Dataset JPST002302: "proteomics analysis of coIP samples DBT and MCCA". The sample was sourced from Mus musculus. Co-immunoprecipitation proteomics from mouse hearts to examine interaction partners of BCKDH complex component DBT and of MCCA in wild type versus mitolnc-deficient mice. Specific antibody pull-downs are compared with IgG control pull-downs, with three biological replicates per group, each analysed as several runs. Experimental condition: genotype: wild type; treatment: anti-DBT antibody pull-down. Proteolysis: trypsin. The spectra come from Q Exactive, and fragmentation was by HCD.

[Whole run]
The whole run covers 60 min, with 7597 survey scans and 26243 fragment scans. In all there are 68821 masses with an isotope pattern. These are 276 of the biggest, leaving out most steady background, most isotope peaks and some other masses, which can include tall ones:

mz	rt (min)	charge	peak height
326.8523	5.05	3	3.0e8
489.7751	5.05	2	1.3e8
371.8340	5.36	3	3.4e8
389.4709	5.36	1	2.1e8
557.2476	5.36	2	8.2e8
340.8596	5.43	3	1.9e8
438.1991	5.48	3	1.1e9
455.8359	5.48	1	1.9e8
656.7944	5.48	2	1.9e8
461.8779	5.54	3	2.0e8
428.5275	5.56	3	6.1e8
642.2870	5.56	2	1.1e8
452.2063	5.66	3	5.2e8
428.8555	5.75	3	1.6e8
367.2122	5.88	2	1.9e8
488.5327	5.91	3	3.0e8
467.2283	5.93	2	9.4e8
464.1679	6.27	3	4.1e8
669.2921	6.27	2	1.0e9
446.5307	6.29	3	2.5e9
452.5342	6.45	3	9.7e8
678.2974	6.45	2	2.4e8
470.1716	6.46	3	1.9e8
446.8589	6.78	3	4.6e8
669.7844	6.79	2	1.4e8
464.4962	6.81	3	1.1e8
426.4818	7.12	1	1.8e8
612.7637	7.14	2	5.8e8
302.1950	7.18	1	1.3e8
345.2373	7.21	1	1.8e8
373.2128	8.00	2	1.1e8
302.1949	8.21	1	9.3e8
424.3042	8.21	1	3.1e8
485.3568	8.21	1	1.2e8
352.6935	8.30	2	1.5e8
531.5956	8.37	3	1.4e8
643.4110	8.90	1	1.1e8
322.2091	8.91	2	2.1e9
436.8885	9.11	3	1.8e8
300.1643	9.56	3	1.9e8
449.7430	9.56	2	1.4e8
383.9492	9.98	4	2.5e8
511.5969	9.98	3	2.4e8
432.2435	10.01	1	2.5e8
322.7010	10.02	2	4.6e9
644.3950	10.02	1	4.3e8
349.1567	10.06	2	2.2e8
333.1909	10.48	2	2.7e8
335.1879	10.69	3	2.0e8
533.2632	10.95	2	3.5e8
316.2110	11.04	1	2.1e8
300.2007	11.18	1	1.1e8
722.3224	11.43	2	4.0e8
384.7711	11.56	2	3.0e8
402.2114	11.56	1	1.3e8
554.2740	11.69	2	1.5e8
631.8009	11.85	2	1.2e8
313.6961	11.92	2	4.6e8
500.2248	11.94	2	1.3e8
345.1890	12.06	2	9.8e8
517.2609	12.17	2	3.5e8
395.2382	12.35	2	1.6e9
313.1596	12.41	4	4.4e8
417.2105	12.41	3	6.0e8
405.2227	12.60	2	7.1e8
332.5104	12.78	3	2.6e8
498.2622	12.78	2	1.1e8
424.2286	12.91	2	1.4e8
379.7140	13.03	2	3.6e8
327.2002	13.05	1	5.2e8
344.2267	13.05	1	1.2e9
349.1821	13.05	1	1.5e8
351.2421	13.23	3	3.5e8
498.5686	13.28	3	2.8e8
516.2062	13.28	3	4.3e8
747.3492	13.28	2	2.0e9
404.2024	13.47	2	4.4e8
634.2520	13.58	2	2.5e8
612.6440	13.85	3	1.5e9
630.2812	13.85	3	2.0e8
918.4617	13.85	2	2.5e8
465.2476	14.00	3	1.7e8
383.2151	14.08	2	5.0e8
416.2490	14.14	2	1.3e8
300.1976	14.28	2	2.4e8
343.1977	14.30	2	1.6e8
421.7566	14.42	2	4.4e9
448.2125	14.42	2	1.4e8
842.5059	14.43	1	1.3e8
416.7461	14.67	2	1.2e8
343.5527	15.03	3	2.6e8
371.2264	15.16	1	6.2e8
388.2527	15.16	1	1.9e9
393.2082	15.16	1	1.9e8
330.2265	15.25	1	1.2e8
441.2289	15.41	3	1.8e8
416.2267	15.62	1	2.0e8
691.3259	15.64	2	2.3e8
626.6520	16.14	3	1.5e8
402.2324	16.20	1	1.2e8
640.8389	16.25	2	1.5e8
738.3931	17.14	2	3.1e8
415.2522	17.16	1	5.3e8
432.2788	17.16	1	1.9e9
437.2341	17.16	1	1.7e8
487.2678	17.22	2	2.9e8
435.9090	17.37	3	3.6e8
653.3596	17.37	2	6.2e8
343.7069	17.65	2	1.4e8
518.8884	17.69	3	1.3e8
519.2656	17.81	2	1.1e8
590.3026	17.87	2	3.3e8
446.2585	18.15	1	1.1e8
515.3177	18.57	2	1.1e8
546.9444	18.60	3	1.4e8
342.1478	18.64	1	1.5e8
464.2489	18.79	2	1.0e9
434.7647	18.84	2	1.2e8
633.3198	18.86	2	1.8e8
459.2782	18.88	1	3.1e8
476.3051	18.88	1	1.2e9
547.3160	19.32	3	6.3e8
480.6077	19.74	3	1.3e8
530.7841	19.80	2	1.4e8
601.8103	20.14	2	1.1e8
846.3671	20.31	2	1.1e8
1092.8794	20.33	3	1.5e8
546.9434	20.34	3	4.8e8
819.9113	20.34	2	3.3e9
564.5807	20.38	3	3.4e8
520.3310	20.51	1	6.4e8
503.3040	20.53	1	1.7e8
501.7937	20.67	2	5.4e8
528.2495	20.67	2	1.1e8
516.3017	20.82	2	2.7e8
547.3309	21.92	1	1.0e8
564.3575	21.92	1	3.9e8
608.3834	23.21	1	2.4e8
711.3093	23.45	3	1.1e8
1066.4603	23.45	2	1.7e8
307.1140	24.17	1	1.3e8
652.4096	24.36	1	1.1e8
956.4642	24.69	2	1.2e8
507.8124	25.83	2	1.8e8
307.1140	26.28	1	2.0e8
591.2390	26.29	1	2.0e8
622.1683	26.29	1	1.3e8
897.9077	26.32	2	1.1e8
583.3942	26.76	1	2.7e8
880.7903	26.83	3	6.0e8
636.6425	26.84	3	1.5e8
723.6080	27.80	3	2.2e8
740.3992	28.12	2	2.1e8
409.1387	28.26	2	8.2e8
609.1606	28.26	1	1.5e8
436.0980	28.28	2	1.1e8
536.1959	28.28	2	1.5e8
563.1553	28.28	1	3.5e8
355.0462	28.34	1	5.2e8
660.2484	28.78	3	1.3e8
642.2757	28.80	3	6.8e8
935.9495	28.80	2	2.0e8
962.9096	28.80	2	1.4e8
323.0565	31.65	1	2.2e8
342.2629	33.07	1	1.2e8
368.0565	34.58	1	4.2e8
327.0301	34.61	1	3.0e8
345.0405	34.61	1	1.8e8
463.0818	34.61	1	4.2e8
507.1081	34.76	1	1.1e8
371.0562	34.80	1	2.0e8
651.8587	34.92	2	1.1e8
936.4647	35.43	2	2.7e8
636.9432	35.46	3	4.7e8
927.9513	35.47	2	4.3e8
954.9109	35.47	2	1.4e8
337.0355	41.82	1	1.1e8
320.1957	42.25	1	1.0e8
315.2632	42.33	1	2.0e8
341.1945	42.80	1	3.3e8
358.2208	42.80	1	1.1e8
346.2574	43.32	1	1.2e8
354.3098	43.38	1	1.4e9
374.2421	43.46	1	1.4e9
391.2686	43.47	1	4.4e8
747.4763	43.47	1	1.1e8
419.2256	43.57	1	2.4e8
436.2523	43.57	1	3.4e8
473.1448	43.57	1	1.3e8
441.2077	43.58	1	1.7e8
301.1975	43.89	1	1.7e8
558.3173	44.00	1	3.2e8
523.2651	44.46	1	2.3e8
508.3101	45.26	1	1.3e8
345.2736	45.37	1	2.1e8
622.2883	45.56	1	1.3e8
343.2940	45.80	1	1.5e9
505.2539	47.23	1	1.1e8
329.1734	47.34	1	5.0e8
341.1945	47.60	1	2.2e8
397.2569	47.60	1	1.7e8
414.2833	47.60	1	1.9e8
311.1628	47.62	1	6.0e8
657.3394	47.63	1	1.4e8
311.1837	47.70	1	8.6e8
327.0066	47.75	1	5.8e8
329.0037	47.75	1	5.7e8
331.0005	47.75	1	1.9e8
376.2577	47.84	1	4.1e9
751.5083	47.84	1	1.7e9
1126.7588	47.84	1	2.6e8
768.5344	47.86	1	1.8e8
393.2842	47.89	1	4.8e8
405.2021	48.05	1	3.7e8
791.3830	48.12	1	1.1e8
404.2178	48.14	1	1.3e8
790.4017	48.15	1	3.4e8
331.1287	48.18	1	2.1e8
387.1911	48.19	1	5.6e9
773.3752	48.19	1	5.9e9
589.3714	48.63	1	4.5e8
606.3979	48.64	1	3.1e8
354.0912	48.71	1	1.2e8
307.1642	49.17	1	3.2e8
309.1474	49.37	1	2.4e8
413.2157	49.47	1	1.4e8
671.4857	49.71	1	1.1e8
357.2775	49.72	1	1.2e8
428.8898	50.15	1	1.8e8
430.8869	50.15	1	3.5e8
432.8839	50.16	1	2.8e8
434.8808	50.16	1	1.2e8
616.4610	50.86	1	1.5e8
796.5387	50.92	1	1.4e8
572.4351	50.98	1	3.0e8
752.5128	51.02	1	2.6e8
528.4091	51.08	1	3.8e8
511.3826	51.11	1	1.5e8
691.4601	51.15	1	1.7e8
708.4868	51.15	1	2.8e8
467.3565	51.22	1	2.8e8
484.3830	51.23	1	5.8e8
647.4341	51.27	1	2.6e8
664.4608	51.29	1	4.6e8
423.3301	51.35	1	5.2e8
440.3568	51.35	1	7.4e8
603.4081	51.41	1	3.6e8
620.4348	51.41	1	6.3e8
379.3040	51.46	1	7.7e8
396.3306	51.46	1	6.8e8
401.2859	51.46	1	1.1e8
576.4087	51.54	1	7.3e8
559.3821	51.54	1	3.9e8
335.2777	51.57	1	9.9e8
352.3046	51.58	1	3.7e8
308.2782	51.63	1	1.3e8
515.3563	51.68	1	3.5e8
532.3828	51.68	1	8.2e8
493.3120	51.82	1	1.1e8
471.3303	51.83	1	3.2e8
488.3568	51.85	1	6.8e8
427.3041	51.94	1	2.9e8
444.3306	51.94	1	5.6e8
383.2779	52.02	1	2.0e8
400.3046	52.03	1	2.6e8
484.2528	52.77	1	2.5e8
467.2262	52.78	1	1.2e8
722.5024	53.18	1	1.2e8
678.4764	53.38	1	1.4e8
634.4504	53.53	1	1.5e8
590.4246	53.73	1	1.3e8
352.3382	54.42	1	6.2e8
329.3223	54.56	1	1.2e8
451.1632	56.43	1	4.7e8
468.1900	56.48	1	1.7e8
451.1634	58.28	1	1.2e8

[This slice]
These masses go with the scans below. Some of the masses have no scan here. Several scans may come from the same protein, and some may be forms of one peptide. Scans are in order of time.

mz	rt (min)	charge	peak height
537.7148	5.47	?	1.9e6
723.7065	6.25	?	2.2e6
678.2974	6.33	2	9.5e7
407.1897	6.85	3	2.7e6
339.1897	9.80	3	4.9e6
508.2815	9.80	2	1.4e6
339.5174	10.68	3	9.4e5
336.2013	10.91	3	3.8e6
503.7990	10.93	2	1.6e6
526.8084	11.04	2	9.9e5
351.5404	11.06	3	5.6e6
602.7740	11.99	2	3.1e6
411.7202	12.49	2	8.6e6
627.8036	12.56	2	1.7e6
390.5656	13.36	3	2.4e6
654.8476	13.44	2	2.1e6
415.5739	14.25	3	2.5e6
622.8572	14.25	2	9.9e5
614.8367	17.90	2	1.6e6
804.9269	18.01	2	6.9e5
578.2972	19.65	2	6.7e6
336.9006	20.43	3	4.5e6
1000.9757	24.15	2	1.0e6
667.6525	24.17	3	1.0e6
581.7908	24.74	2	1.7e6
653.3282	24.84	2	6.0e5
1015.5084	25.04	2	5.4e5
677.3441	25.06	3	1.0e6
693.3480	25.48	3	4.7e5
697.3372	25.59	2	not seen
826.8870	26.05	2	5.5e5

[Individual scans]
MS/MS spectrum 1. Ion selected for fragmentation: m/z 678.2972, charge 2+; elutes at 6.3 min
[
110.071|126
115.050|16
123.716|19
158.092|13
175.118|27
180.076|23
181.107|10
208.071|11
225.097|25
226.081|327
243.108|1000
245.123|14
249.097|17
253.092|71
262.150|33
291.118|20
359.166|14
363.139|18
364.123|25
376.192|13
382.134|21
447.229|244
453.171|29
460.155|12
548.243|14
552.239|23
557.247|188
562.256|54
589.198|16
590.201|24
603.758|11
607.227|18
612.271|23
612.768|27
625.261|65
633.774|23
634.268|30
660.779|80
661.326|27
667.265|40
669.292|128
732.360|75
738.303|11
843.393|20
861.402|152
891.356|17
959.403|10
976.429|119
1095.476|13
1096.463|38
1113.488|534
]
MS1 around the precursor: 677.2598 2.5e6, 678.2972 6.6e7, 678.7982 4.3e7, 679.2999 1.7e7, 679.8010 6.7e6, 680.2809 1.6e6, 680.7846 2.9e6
Matched peaks: -
Proposed sequence: none found

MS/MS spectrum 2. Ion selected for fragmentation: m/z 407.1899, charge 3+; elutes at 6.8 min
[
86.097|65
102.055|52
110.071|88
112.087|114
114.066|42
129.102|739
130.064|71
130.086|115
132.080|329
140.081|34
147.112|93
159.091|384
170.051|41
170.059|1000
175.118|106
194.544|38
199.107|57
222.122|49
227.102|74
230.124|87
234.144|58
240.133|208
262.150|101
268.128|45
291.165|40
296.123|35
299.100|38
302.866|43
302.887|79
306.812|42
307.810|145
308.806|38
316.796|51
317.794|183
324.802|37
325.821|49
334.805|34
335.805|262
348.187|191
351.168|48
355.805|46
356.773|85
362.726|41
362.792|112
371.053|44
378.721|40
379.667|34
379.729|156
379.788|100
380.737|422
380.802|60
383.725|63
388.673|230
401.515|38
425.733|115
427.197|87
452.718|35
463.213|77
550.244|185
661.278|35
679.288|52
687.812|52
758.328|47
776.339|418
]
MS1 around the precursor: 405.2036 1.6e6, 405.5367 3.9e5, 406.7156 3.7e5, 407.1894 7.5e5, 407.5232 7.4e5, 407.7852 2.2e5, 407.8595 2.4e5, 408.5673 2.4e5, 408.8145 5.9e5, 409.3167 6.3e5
Matched peaks: 102.055 (imm. E); 129.102 (y1-H2O); 130.086 (y1-NH3); 147.112 (y1); 159.091 (imm. W); 234.144 (y2); 291.165 (y3); 348.187 (y4); 379.667 (y8-H2O(2+)); 388.673 (y8(2+)); 401.515 (precursor-NH3(3+)); 427.197 (b3-NH3); 452.718 (y9(2+)); 463.213 (y5); 550.244 (y6); 661.278 (y7-H2O); 679.288 (y7); 758.328 (y8-H2O); 776.339 (y8)
Proposed sequence: WEKPESDGGSK (high, 99%)

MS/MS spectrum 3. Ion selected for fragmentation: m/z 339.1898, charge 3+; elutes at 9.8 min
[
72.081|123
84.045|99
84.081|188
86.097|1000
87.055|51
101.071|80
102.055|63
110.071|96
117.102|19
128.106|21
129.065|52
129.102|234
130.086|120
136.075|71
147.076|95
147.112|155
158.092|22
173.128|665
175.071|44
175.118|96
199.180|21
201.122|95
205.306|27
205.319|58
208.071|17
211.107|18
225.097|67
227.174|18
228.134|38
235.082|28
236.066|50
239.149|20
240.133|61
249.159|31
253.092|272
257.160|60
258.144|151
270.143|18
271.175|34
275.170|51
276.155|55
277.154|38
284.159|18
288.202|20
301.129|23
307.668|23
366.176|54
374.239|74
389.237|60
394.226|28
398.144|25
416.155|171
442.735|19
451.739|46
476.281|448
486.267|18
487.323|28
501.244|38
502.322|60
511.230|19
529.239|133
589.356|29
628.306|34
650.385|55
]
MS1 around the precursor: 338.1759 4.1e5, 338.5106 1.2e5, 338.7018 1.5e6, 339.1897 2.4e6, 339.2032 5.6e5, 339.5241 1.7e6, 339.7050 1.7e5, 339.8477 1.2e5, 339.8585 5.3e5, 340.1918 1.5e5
Matched peaks: 72.081 (imm. V); 84.045 (imm. Q-NH3); 84.081 (imm. K-NH3); 86.097 (imm. L/I); 101.071 (imm. Q); 110.071 (imm. H); 129.102 (y1-H2O); 130.086 (y1-NH3); 136.075 (imm. Y); 147.112 (y1); 201.122 (a2); 211.107 (b2-H2O); 257.160 (y2-H2O); 258.144 (y2-NH3); 275.170 (y2); 366.176 (b3); 374.239 (y3); 394.226 (y6(2+)); 416.155 (internal DHY); 442.735 (y7-H2O(2+)); 451.739 (y7(2+)); 487.323 (y4); 501.244 (a4); 511.230 (b4-H2O); 529.239 (b4); 650.385 (y5)
Proposed sequence: IDHYIVQK (high, 99%)

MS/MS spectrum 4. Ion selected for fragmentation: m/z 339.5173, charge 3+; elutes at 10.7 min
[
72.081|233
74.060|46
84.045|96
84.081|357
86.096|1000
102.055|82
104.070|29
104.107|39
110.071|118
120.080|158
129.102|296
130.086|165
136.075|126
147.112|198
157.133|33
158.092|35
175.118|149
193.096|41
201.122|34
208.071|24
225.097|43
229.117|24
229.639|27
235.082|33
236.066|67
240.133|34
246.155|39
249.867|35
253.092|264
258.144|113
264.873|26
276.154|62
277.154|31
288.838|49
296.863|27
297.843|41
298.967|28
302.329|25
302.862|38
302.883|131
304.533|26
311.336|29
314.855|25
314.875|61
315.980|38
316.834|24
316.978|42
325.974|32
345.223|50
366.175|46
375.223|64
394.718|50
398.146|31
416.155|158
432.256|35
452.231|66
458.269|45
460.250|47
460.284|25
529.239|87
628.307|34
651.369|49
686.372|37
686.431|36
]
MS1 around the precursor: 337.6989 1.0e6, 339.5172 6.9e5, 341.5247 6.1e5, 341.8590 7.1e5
Relative to scan 3, the neutral mass is about 0.98 Da heavier. The peaks in common include scan 3's b3, b4 and y1. Moved by the same mass, divided by the ion's charge: scan 3's y2 to 276.154, y3 to 375.223, y5 to 651.369, y6(2+) to 394.718, y7(2+) to 452.231.
Matched peaks: 72.081 (imm. V); 74.060 (y1(2+)); 84.081 (imm. K-NH3); 86.096 (imm. L/I); 110.071 (imm. H); 129.102 (y1-H2O); 130.086 (y1-NH3); 136.075 (imm. Y); 147.112 (y1); 201.122 (a2); 225.097 (internal DH-CO); 229.117 (b2); 253.092 (internal DH); 258.144 (y2-H2O); 276.154 (y2); 277.154 (internal YI); 366.175 (b3); 375.223 (y3); 394.718 (y6(2+)); 416.155 (internal DHY); 452.231 (y7(2+)); 529.239 (b4); 651.369 (y5)
Proposed sequence: IDHYIVQ[Deamidated]K (high, 99%)

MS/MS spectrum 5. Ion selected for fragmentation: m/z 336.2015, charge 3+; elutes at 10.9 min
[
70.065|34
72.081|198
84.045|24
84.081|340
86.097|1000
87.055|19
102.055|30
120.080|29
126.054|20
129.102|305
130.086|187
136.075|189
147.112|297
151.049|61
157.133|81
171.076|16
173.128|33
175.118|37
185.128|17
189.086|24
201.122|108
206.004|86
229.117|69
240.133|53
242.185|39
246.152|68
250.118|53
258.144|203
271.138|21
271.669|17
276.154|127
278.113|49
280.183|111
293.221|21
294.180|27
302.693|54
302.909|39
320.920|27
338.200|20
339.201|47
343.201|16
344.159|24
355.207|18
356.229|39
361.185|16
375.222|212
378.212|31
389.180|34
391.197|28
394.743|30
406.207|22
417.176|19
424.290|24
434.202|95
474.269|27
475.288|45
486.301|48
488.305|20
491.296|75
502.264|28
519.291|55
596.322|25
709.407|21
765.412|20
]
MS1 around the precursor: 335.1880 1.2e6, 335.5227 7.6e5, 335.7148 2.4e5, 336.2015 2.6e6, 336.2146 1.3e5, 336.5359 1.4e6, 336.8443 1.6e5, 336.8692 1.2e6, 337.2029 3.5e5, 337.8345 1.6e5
Matched peaks: 72.081 (imm. V); 84.045 (imm. E-H2O); 84.081 (imm. K-NH3); 86.097 (imm. L/I); 87.055 (imm. N); 102.055 (imm. E); 129.102 (y1-H2O); 130.086 (y1-NH3); 136.075 (imm. Y); 147.112 (y1); 201.122 (internal VE-CO); 229.117 (internal VE); 242.185 (b2); 250.118 (internal NY-CO); 258.144 (y2-H2O); 276.154 (y2); 278.113 (internal NY); 339.201 (b3-NH3); 356.229 (b3); 375.222 (y3); 391.197 (internal NYI); 406.207 (internal KNY); 488.305 (y4); 491.296 (a4); 502.264 (b4-NH3); 519.291 (b4); 765.412 (y6)
Proposed sequence: IKNYIVEK (high, 99%)

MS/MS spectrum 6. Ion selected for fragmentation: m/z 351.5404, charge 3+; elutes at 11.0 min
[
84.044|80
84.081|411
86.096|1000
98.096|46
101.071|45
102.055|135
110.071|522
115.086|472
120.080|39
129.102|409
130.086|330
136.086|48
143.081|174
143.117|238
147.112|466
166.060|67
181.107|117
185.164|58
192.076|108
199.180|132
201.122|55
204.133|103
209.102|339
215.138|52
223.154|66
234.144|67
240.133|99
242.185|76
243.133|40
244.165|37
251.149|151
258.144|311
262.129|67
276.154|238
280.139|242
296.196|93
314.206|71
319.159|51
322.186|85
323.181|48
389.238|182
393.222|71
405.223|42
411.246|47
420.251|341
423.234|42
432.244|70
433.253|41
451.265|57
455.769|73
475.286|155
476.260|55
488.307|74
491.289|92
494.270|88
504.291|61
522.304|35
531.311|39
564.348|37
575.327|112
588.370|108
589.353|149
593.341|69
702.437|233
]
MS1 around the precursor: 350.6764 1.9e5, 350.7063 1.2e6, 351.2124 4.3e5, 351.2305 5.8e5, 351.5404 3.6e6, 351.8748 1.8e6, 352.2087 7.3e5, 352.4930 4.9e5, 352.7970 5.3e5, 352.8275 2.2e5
Matched peaks: 84.044 (imm. E-H2O); 84.081 (imm. K-NH3); 86.096 (imm. L/I); 102.055 (imm. E); 110.071 (imm. H); 115.086 (a2); 129.102 (y1-H2O); 130.086 (y1-NH3); 143.081 (b2); 147.112 (y1); 181.107 (internal AH-CO); 201.122 (internal TV); 209.102 (internal AH); 215.138 (internal LT); 223.154 (internal HL-CO); 243.133 (internal IE); 251.149 (internal HL); 258.144 (y2-H2O); 276.154 (y2); 280.139 (internal AAH); 296.196 (internal LTV-H2O); 314.206 (internal LTV); 322.186 (internal AHL); 389.238 (y3); 393.222 (internal AAHL); 411.246 (y7-H2O(2+)); 420.251 (y7(2+)); 423.234 (internal AHLT); 451.265 (internal HLTV); 455.769 (y8(2+)); 488.307 (y4); 491.289 (y9(2+)); 589.353 (y5); 702.437 (y6)
Proposed sequence: AAAHLTVIEK (high, 99%)

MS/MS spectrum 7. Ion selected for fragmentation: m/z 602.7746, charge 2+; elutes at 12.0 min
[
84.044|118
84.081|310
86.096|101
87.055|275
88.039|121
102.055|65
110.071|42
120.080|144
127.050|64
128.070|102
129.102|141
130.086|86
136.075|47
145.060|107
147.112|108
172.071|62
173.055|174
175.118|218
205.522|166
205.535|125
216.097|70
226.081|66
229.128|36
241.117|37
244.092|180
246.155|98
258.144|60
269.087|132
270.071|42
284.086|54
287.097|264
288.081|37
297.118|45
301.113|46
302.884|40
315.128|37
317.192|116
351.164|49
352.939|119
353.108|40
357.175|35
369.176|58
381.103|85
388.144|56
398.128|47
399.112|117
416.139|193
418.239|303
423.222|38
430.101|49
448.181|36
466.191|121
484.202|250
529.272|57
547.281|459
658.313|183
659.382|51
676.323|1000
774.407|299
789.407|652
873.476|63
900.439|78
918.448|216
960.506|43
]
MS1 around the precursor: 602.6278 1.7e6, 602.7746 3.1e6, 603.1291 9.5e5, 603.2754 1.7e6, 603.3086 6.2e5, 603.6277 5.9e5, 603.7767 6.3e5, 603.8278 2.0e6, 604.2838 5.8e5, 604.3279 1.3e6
Matched peaks: 84.044 (imm. E-H2O); 86.096 (imm. L/I); 87.055 (imm. N); 88.039 (a1); 102.055 (imm. E); 145.060 (a2); 172.071 (internal GN); 173.055 (b2); 175.118 (y1); 216.097 (internal NE-CO); 226.081 (internal NE-H2O); 229.128 (y2-NH3); 244.092 (internal NE); 246.155 (y2); 269.087 (b3-H2O); 270.071 (b3-NH3); 287.097 (b3); 301.113 (internal GNE); 317.192 (y3); 357.175 (internal NEL); 388.144 (a4); 398.128 (b4-H2O); 399.112 (b4-NH3); 416.139 (b4); 418.239 (y4); 529.272 (y5-H2O); 547.281 (y5); 658.313 (y6-H2O); 676.323 (y6); 789.407 (y7); 900.439 (y8-H2O); 918.448 (y8)
Proposed sequence: DGNELEETAAR (high, 99%)

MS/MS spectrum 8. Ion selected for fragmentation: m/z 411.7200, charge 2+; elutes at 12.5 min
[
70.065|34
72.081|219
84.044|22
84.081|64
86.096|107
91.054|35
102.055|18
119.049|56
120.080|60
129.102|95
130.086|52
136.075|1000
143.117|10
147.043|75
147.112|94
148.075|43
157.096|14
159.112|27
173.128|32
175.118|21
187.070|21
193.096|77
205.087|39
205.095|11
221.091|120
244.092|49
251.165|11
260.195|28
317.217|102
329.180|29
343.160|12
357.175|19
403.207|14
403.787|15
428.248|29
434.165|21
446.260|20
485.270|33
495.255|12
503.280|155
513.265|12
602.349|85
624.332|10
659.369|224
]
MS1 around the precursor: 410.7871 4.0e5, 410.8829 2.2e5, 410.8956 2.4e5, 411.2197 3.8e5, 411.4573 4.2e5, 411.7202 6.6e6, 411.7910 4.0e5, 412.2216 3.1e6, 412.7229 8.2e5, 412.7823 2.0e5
Matched peaks: 72.081 (imm. V); 84.044 (imm. E-H2O); 84.081 (imm. K-NH3); 86.096 (imm. L/I); 102.055 (imm. E); 129.102 (y1-H2O); 130.086 (y1-NH3); 136.075 (imm. Y); 147.112 (y1); 157.096 (internal GV); 187.070 (internal GE); 193.096 (a2); 221.091 (b2); 244.092 (internal GEG); 260.195 (y2); 317.217 (y3); 343.160 (internal GVGE); 357.175 (internal GEGL); 403.207 (precursor-NH3(2+)); 428.248 (y4-H2O); 446.260 (y4); 485.270 (y5-H2O); 503.280 (y5); 602.349 (y6); 659.369 (y7)
Proposed sequence: YGVGEGLK (high, 99%)

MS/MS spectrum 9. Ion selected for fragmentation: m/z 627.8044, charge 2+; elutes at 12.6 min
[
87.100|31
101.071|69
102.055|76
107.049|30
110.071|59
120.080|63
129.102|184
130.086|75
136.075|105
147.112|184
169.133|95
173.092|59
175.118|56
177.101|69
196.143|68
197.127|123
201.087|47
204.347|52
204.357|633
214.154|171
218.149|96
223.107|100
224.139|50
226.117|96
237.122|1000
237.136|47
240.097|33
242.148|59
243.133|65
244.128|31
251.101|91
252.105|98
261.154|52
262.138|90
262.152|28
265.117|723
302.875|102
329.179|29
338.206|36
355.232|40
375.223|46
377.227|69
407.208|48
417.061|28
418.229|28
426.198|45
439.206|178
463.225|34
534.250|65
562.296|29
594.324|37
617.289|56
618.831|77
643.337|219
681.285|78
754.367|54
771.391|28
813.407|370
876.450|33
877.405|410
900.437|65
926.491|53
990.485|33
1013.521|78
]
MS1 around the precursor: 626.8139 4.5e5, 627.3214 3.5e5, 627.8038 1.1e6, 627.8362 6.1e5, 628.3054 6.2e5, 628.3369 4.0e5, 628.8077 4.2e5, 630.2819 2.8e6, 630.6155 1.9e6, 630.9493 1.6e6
Matched peaks: 102.055 (imm. E); 129.102 (y1-H2O); 130.086 (y1-NH3); 136.075 (imm. Y); 147.112 (y1); 169.133 (internal PV-CO); 197.127 (internal PV); 237.122 (a2); 244.128 (y2-NH3); 261.154 (y2); 265.117 (b2); 407.208 (y8-CH4SO(2+)); 439.206 (y8(2+)); 534.250 (y5); 617.289 (y6-CH4SO); 681.285 (y6); 813.407 (y8-CH4SO); 877.405 (y8); 926.491 (y9-CH4SO); 990.485 (y9)
Proposed sequence: TYIPVM[Oxidation]SGENK (high, 99%)

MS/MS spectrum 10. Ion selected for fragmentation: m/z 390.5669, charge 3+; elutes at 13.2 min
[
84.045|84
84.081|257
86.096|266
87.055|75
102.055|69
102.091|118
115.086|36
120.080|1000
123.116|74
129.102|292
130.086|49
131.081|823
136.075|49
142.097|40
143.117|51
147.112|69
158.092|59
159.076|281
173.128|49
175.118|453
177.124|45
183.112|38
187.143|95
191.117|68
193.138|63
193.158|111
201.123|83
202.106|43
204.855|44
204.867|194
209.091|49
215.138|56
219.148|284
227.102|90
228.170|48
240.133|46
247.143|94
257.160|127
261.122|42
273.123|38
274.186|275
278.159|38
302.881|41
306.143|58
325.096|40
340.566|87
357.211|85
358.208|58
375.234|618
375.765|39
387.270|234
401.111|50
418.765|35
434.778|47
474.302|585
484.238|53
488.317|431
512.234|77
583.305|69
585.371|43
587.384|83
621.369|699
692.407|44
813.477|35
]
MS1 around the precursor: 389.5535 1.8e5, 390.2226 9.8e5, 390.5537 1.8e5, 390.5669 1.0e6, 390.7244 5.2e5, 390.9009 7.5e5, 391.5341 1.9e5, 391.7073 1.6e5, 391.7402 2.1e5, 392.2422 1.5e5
Matched peaks: 84.045 (imm. E-H2O); 84.081 (imm. K-NH3); 86.096 (imm. L/I); 102.055 (imm. E); 158.092 (y1-NH3); 175.118 (y1); 228.170 (b2); 257.160 (y2-NH3); 274.186 (y2); 357.211 (b3); 387.270 (y3); 484.238 (internal KEPE); 488.317 (y4); 583.305 (b5); 587.384 (y5); 813.477 (y7)
Proposed sequence: VKEPEVTIVR (high, 99%)
Further peaks fit a co-eluting peptide: SAFVTVR, charge 2, m/z 390.22; its peaks: 159.076 (b2); 306.143 (b3); 375.234 (y3); 474.302 (y4); 621.369 (y5); 692.407 (y6)

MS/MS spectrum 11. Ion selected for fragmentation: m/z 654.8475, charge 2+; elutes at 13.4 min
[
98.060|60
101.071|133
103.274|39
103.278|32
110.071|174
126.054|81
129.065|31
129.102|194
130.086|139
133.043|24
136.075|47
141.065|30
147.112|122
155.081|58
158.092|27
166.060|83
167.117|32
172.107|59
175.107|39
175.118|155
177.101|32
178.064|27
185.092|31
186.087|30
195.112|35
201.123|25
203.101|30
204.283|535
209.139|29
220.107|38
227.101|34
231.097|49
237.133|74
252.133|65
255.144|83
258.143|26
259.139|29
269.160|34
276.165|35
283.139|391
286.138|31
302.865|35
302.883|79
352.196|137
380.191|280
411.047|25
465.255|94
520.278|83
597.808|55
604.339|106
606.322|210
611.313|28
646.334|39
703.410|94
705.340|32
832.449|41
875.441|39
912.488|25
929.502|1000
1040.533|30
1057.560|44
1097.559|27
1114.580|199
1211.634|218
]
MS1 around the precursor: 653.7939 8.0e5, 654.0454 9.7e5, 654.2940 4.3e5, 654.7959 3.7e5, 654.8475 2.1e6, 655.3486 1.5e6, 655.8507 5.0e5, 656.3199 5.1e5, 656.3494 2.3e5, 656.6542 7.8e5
Matched peaks: 101.071 (imm. Q); 155.081 (internal PG); 158.092 (y1-NH3); 167.117 (a2); 175.118 (y1); 177.101 (b2-H2O); 186.087 (internal GQ); 195.112 (b2); 201.123 (internal VT); 227.101 (internal PE); 252.133 (b3); 259.139 (y2-NH3); 276.165 (y2); 283.139 (internal PGQ); 352.196 (a4); 380.191 (b4); 465.255 (y8(2+)); 520.278 (y9-H2O(2+)); 597.808 (y11-NH3(2+)); 604.339 (y5); 606.322 (y11(2+)); 646.334 (precursor-NH3(2+)); 703.410 (y6); 832.449 (y7); 929.502 (y8); 1040.533 (y9-NH3); 1057.560 (y9); 1097.559 (y10-NH3); 1114.580 (y10); 1211.634 (y11)
Proposed sequence: PPGQPEVTNITR (high, 99%)

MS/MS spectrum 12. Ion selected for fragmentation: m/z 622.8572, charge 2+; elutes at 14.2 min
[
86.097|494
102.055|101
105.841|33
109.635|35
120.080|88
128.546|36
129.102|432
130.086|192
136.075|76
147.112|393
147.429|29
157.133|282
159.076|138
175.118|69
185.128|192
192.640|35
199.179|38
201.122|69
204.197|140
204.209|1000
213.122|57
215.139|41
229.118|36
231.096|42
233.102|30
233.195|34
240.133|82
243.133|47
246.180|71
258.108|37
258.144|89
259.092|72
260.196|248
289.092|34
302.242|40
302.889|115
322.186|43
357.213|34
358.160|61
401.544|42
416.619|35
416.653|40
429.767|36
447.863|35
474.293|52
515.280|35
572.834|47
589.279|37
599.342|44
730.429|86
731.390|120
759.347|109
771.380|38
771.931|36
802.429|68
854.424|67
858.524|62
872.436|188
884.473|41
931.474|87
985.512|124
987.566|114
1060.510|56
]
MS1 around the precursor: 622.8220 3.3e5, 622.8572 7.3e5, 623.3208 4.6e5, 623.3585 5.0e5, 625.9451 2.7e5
Matched peaks: 86.097 (imm. L/I); 102.055 (imm. E); 129.102 (y1-H2O); 130.086 (y1-NH3); 147.112 (y1); 159.076 (b2); 240.133 (b3-H2O); 258.144 (b3); 260.196 (y2); 357.213 (internal VEK); 358.160 (internal DEI); 429.767 (y7(2+)); 515.280 (b5); 730.429 (y6); 759.347 (b7); 854.424 (b8-H2O); 858.524 (y7); 872.436 (b8); 985.512 (b9); 987.566 (y8)
Proposed sequence: TGVEKDEIILK (high, 99%)

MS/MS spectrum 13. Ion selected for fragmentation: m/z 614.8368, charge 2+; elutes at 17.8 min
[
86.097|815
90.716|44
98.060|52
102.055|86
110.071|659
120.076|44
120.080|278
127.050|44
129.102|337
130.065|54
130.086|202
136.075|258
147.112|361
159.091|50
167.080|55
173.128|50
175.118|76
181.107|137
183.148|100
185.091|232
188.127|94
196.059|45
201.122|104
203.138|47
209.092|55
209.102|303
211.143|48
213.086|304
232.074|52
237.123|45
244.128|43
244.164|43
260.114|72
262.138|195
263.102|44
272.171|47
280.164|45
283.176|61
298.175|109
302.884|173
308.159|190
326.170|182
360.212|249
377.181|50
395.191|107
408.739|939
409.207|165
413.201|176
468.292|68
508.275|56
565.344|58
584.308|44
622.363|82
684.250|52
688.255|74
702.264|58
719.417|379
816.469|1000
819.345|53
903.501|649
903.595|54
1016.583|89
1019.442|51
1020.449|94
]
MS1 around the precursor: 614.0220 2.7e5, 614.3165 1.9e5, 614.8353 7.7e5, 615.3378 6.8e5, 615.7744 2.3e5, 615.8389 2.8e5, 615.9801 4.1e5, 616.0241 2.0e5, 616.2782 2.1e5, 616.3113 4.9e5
Matched peaks: 86.097 (imm. L/I); 173.128 (internal IS-CO); 175.118 (y1); 183.148 (internal PI-CO); 185.091 (a2); 201.122 (internal IS); 211.143 (internal PI); 213.086 (b2); 272.171 (y2); 298.175 (a3); 308.159 (b3-H2O); 326.170 (b3); 360.212 (y7(2+)); 395.191 (b4-H2O); 408.739 (y8(2+)); 413.201 (b4); 468.292 (y4); 565.344 (y5); 622.363 (y6); 719.417 (y7); 816.469 (y8); 903.501 (y9); 1016.583 (y10)
Proposed sequence: DPISPPGPPVPR (high, 99%)

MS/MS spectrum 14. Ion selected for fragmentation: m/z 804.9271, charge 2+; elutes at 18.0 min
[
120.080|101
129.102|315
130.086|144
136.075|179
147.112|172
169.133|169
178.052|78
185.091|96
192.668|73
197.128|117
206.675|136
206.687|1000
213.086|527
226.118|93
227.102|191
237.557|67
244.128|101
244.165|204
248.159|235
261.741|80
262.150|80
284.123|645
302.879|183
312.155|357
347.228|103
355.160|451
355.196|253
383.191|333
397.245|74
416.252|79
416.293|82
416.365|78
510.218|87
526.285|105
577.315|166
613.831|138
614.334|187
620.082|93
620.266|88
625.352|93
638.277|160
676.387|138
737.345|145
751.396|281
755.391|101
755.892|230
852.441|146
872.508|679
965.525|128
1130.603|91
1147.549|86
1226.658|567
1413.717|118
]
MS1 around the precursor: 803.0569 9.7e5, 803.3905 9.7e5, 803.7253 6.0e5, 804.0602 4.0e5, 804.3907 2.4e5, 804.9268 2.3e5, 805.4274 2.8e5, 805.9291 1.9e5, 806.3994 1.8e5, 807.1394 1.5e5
Matched peaks: 129.102 (y1-H2O); 130.086 (y1-NH3); 147.112 (y1); 169.133 (a2); 197.128 (b2); 248.159 (y2); 284.123 (internal PDA); 312.155 (b3); 347.228 (y3); 355.160 (internal PEQ); 355.196 (a4); 383.191 (b4); 397.245 (internal PVVT); 510.218 (internal PDAPE); 526.285 (internal PVVTE); 577.315 (y5); 613.831 (y11(2+)); 614.334 (y11(2+) 13C); 625.352 (internal PVVTEV); 638.277 (internal PDAPEQ); 676.387 (y6); 737.345 (b7); 755.391 (y14(2+)); 872.508 (y8); 1226.658 (y11)
Proposed sequence: VPDAPEQPVVTEVTK (high, 99%)

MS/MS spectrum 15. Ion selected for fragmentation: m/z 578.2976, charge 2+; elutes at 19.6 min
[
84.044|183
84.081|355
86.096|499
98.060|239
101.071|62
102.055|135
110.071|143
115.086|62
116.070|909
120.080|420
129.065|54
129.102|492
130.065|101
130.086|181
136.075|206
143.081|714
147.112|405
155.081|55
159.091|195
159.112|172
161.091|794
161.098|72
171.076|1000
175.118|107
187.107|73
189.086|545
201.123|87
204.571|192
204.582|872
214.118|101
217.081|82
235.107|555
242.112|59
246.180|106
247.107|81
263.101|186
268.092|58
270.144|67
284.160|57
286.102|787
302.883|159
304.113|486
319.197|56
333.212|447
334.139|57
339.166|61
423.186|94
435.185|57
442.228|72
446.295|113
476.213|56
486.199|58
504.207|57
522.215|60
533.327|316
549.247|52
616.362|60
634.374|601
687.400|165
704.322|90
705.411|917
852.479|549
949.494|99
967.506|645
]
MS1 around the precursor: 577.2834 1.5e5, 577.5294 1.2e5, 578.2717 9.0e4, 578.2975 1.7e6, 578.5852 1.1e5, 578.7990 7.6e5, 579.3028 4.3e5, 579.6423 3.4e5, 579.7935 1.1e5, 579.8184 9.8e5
Matched peaks: 84.081 (imm. K-NH3); 86.096 (imm. L/I); 120.080 (imm. F); 129.102 (y1-H2O); 130.086 (y1-NH3); 147.112 (y1); 159.112 (internal SV-CO); 161.091 (a2); 171.076 (b2-H2O); 187.107 (internal SV); 189.086 (b2); 201.123 (internal SL); 217.081 (internal TD); 235.107 (internal DF-CO); 246.180 (y2); 263.101 (internal DF); 286.102 (b3-H2O); 304.113 (b3); 333.212 (y3); 334.139 (internal DFA); 435.185 (internal TDFA); 446.295 (y4); 504.207 (b5-H2O); 522.215 (b5); 533.327 (y5); 616.362 (y6-H2O); 634.374 (y6); 687.400 (y7-H2O); 705.411 (y7); 852.479 (y8); 949.494 (y9-H2O); 967.506 (y9)
Proposed sequence: STDFATSLSVK (high, 99%)

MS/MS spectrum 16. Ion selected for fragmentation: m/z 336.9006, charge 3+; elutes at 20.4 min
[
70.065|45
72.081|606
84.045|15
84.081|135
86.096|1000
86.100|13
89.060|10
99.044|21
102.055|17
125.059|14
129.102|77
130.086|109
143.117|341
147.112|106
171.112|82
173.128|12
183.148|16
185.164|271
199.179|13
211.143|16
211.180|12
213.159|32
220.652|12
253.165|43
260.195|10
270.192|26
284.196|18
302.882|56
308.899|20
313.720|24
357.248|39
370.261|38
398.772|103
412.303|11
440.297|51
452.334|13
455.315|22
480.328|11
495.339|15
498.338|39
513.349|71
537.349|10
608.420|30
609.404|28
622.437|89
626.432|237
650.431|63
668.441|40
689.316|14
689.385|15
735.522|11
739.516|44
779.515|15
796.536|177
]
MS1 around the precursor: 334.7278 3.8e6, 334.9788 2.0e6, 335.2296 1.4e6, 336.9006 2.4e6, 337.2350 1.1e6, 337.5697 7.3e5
Matched peaks: 70.065 (imm. P); 72.081 (imm. V); 84.081 (imm. K-NH3); 86.096 (imm. L/I); 129.102 (y1-H2O); 130.086 (y1-NH3); 143.117 (internal IG-CO); 147.112 (y1); 171.112 (internal IG); 183.148 (internal PL-CO); 185.164 (a2); 211.143 (internal PL); 213.159 (b2); 260.195 (y2); 270.192 (internal LR); 284.196 (internal IGL); 313.720 (y5(2+)); 357.248 (y3); 370.261 (y6(2+)); 398.772 (y7(2+)); 440.297 (internal GLLR); 455.315 (y8(2+)); 480.328 (internal LLRP); 495.339 (y4-H2O); 513.349 (y4); 609.404 (y5-NH3); 626.432 (y5); 739.516 (y6); 779.515 (y7-NH3); 796.536 (y7)
Proposed sequence: VIGLLRPLK (high, 99%)

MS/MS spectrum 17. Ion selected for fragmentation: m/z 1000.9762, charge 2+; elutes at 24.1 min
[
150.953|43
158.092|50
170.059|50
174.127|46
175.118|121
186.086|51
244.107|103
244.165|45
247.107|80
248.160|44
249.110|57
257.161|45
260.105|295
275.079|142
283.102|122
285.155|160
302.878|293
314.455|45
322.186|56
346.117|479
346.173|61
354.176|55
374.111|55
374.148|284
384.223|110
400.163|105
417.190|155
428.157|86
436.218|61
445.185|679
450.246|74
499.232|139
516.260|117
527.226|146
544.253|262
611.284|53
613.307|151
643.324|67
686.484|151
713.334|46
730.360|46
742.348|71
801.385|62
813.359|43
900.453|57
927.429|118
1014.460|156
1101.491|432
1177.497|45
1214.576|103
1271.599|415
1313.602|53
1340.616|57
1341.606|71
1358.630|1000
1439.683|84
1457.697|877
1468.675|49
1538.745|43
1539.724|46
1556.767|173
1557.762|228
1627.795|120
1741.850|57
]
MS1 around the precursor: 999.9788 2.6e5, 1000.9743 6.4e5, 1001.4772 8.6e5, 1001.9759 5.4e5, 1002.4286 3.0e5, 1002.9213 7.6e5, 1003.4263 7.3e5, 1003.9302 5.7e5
Matched peaks: 158.092 (y1-NH3); 175.118 (y1); 186.086 (internal NA); 260.105 (b2); 275.079 (internal C[Carbamidomethyl]N); 285.155 (internal NAV); 322.186 (y2); 346.117 (internal C[Carbamidomethyl]NA); 374.148 (b3); 384.223 (internal NAVV); 417.190 (a4); 428.157 (b4-NH3); 445.185 (b4); 450.246 (y3); 516.260 (a5); 527.226 (b5-NH3); 544.253 (b5); 613.307 (y4); 643.324 (b6); 742.348 (y5); 900.453 (b9); 927.429 (y7); 1014.460 (y8); 1101.491 (y9); 1214.576 (y10); 1271.599 (y11); 1340.616 (y12-H2O); 1341.606 (y12-NH3); 1358.630 (y12); 1439.683 (y13-H2O); 1457.697 (y13); 1538.745 (y14-H2O); 1556.767 (y14); 1557.762 (y14 13C); 1627.795 (y15); 1741.850 (y16)
Proposed sequence: VC[Carbamidomethyl]NAVVSGLSSGQEYQFR (high, 99%)

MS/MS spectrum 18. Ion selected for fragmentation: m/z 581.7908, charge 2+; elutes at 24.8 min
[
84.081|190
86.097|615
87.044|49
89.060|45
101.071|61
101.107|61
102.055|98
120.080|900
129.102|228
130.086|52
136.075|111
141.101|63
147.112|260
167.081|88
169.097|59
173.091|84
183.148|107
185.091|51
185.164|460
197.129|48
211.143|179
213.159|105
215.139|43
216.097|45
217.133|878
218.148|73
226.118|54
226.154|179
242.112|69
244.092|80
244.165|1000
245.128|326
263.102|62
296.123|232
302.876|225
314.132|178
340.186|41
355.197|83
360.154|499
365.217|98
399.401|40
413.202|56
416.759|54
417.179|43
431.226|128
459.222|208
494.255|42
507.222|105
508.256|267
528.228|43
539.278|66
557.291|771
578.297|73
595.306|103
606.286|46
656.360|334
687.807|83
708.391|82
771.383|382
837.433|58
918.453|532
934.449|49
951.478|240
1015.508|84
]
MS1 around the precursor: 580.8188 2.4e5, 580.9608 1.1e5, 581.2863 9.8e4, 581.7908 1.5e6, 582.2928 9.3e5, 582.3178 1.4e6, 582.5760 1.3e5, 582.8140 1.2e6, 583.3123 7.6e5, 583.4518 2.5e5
Matched peaks: 84.081 (imm. K-NH3); 101.107 (imm. K); 102.055 (imm. E); 120.080 (imm. F); 129.102 (y1-H2O); 130.086 (y1-NH3); 147.112 (y1); 167.081 (internal PS-H2O); 185.091 (internal PS); 197.129 (internal VP); 217.133 (a2); 226.154 (y2-H2O); 244.165 (y2); 245.128 (b2); 263.102 (internal FD); 296.123 (internal PSE-H2O); 314.132 (internal PSE); 355.197 (y3-H2O); 360.154 (internal PFD); 413.202 (internal VPSE); 459.222 (internal PFDV); 507.222 (b4); 508.256 (y9(2+)); 539.278 (y5-H2O); 557.291 (y5); 578.297 (a5); 606.286 (b5); 656.360 (y6); 771.383 (y7); 918.453 (y8); 1015.508 (y9)
Proposed sequence: FPFDVPSEPK (high, 99%)

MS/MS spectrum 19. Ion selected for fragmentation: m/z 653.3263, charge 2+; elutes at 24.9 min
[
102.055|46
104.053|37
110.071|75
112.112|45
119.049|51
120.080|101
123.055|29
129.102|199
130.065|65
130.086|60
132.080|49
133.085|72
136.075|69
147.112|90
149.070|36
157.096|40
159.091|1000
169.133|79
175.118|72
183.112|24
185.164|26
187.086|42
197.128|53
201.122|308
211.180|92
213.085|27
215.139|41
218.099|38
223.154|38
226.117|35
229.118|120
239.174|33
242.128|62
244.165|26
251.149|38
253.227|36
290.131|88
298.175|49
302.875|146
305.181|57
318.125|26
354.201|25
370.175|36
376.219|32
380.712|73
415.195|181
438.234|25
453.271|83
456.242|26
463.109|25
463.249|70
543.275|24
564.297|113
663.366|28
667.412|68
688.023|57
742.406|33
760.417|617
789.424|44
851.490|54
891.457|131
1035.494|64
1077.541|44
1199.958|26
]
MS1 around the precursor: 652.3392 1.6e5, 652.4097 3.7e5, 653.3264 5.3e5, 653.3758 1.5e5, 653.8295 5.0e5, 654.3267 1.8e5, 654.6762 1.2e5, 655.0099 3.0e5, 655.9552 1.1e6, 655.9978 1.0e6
Matched peaks: 104.053 (imm. M); 129.102 (y1-H2O); 130.086 (y1-NH3); 147.112 (y1); 159.091 (imm. W); 169.133 (internal PV-CO); 197.128 (internal PV); 201.122 (a2); 229.118 (b2); 290.131 (internal WM-CO); 298.175 (internal PVT); 305.181 (y3); 318.125 (internal WM); 376.219 (y4); 380.712 (y8(2+)); 415.195 (b3); 456.242 (internal PVTSA); 463.249 (y5); 543.275 (internal PVTSAS); 564.297 (y6); 663.366 (y7); 742.406 (y8-H2O); 760.417 (y8); 891.457 (y9); 1077.541 (y10)
Proposed sequence: DIWMPVTSASAK (high, 99%)

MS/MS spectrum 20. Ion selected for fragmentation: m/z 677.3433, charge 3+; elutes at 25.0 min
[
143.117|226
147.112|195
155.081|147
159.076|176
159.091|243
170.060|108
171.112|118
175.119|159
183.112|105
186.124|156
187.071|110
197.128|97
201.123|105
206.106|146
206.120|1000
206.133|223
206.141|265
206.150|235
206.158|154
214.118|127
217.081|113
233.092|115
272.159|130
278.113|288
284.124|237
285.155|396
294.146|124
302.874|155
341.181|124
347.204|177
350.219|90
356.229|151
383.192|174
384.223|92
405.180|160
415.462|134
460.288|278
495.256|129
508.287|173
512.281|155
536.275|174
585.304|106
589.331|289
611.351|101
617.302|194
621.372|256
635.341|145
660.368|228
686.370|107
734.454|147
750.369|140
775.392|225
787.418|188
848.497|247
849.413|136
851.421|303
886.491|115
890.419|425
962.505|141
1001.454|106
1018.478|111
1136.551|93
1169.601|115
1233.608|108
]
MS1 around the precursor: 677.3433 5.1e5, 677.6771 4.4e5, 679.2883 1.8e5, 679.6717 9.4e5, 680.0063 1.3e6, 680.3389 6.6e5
Matched peaks: 143.117 (a2); 147.112 (y1); 171.112 (b2); 214.118 (internal GVG); 284.124 (internal GEP); 285.155 (b3); 294.146 (y2); 356.229 (a4); 383.192 (internal VGEP); 384.223 (b4); 405.180 (y3-H2O); 495.256 (b6-NH3); 512.281 (b6); 536.275 (y4); 585.304 (y11-CH4SO(2+)); 611.351 (b7); 617.302 (y11(2+)); 635.341 (y5); 686.370 (y6-CH4SO); 750.369 (y6); 787.418 (y7-CH4SO); 851.421 (y7); 886.491 (y8-CH4SO); 1136.551 (y10); 1169.601 (y11-CH4SO); 1233.608 (y11)
Proposed sequence: AVNVAGVGEPGEVTDVIEM[Oxidation]K (high, 99%)

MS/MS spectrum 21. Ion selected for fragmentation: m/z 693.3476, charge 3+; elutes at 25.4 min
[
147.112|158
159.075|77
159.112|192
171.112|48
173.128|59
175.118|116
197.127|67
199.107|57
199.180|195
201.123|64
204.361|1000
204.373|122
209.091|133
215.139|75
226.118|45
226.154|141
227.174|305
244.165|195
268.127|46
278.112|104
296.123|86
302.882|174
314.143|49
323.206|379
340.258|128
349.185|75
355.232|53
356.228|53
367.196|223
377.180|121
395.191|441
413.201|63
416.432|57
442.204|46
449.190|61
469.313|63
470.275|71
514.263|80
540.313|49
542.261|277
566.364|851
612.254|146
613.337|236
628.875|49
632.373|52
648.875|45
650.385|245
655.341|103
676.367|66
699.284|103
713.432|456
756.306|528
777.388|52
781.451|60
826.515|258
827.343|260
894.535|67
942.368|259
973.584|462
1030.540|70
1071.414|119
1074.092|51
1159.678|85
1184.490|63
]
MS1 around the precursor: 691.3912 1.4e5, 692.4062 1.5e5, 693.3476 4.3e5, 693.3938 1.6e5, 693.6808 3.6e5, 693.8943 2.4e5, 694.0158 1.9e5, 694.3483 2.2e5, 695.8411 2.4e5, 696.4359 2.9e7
Matched peaks: 175.118 (y1); 199.180 (a2); 227.174 (b2); 314.143 (internal QNA); 340.258 (b3); 355.232 (internal IIQ); 442.204 (internal QNAQ); 449.190 (y3); 612.254 (y4); 699.284 (y5); 756.306 (y6); 827.343 (y7); 894.535 (b8); 942.368 (y8); 1071.414 (y9); 1184.490 (y10)
Proposed sequence: ILIIQNAQLEDAGSYNC[Carbamidomethyl]R (high, 99%)

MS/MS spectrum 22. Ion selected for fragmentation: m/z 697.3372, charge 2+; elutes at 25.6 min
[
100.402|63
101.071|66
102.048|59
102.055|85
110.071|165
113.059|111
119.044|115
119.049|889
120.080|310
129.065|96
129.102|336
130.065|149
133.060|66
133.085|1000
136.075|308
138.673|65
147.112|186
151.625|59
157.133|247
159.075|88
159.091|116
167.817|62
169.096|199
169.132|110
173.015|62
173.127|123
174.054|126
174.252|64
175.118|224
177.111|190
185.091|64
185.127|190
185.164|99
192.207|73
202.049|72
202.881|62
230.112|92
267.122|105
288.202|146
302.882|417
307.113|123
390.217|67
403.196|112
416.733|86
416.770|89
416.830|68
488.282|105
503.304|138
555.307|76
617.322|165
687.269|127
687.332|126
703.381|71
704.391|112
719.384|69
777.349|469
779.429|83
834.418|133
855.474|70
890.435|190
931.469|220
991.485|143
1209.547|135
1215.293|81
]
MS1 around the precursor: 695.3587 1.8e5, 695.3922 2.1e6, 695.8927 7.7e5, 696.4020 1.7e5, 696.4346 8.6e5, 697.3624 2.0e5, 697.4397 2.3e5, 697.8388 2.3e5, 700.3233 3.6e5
Matched peaks: 102.055 (imm. E); 157.133 (a2); 159.091 (imm. W); 175.118 (y1); 185.127 (b2); 288.202 (y2); 403.196 (b3); 488.282 (y4); 617.322 (b5); 777.349 (b6); 890.435 (y7); 991.485 (y8); 1209.547 (y9)
Proposed sequence: LAW[Dioxidation]TIC[Carbamidomethyl]EAELR (fairly high, 90%)

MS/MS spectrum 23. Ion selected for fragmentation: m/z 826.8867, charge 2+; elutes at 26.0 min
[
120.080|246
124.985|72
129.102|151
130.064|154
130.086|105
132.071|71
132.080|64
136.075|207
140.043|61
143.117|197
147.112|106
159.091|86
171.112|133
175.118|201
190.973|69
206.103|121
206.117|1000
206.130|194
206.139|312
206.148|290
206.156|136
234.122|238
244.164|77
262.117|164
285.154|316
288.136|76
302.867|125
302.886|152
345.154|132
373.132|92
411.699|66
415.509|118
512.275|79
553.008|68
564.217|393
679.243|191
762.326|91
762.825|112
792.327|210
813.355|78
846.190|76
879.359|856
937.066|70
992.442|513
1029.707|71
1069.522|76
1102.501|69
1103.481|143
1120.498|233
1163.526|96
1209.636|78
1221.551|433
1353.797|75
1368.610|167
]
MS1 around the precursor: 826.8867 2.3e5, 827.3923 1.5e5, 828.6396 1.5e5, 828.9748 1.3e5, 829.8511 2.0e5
Matched peaks: 120.080 (imm. F); 143.117 (a2); 171.112 (b2); 175.118 (y1); 234.122 (internal NF-CO); 262.117 (internal NF); 285.154 (b3); 564.217 (y4); 679.243 (y5); 792.327 (y6); 879.359 (y7); 992.442 (y8); 1103.481 (y9-NH3); 1120.498 (y9); 1221.551 (y10); 1368.610 (y11)
Proposed sequence: GINFTQLSIDNC[Carbamidomethyl]DR (high, 99%)

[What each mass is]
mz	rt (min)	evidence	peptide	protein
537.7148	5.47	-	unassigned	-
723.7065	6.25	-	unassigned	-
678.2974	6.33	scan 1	unassigned	-
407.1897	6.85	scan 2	WEKPESDGGSK	Ttn
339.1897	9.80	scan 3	IDHYIVQK	Ttn
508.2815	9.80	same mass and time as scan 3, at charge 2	IDHYIVQK	Ttn
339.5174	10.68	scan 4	IDHYIVQ[Deamidated]K	Ttn
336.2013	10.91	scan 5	IKNYIVEK	Ttn
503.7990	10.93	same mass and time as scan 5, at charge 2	IKNYIVEK	Ttn
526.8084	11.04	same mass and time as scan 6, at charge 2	AAAHLTVIEK	Ttn
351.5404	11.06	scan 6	AAAHLTVIEK	Ttn
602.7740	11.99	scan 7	DGNELEETAAR	Ttn
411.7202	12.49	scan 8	YGVGEGLK	Ttn
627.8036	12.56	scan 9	TYIPVM[Oxidation]SGENK	Ttn
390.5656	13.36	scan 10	VKEPEVTIVR	Obscn
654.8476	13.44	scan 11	PPGQPEVTNITR	Ttn
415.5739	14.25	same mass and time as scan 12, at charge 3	TGVEKDEIILK	Ttn
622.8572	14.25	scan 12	TGVEKDEIILK	Ttn
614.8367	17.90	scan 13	DPISPPGPPVPR	Ttn
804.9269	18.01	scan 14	VPDAPEQPVVTEVTK	Ttn
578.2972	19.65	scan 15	STDFATSLSVK	Ttn
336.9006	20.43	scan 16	VIGLLRPLK	Ttn
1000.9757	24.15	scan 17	VC[Carbamidomethyl]NAVVSGLSSGQEYQFR	Ttn
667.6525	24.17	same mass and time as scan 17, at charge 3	VC[Carbamidomethyl]NAVVSGLSSGQEYQFR	Ttn
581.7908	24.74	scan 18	FPFDVPSEPK	Ttn
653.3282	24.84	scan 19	DIWMPVTSASAK	Ttn
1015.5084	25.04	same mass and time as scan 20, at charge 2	AVNVAGVGEPGEVTDVIEM[Oxidation]K	Ttn
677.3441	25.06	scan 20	AVNVAGVGEPGEVTDVIEM[Oxidation]K	Ttn
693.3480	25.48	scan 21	ILIIQNAQLEDAGSYNC[Carbamidomethyl]R	Ttn
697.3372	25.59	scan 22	LAW[Dioxidation]TIC[Carbamidomethyl]EAELR	Ttn
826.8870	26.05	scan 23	GINFTQLSIDNC[Carbamidomethyl]DR	Ttn

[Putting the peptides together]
- Scans 2, 3, 4, 5, 6, 7, 8, 9, 11, 12, 13, 14, 15, 16, 17, 18, 19, 20, 21, 22 and 23: 20 peptides of Titin (Ttn, A2ASS6). These scans cover residues 13462-13472, 13984-13992, 14307-14324, 14419-14428, 16314-16324, 16787-16798, 18286-18305, 18746-18757, 18800-18814, 20876-20885, 21945-21952, 23376-23383, 23772-23779, 24383-24393, 25863-25876, 26056-26073, 26533-26543, 27105-27115, 27476-27487 and 27717-27727 of its 35213 residues.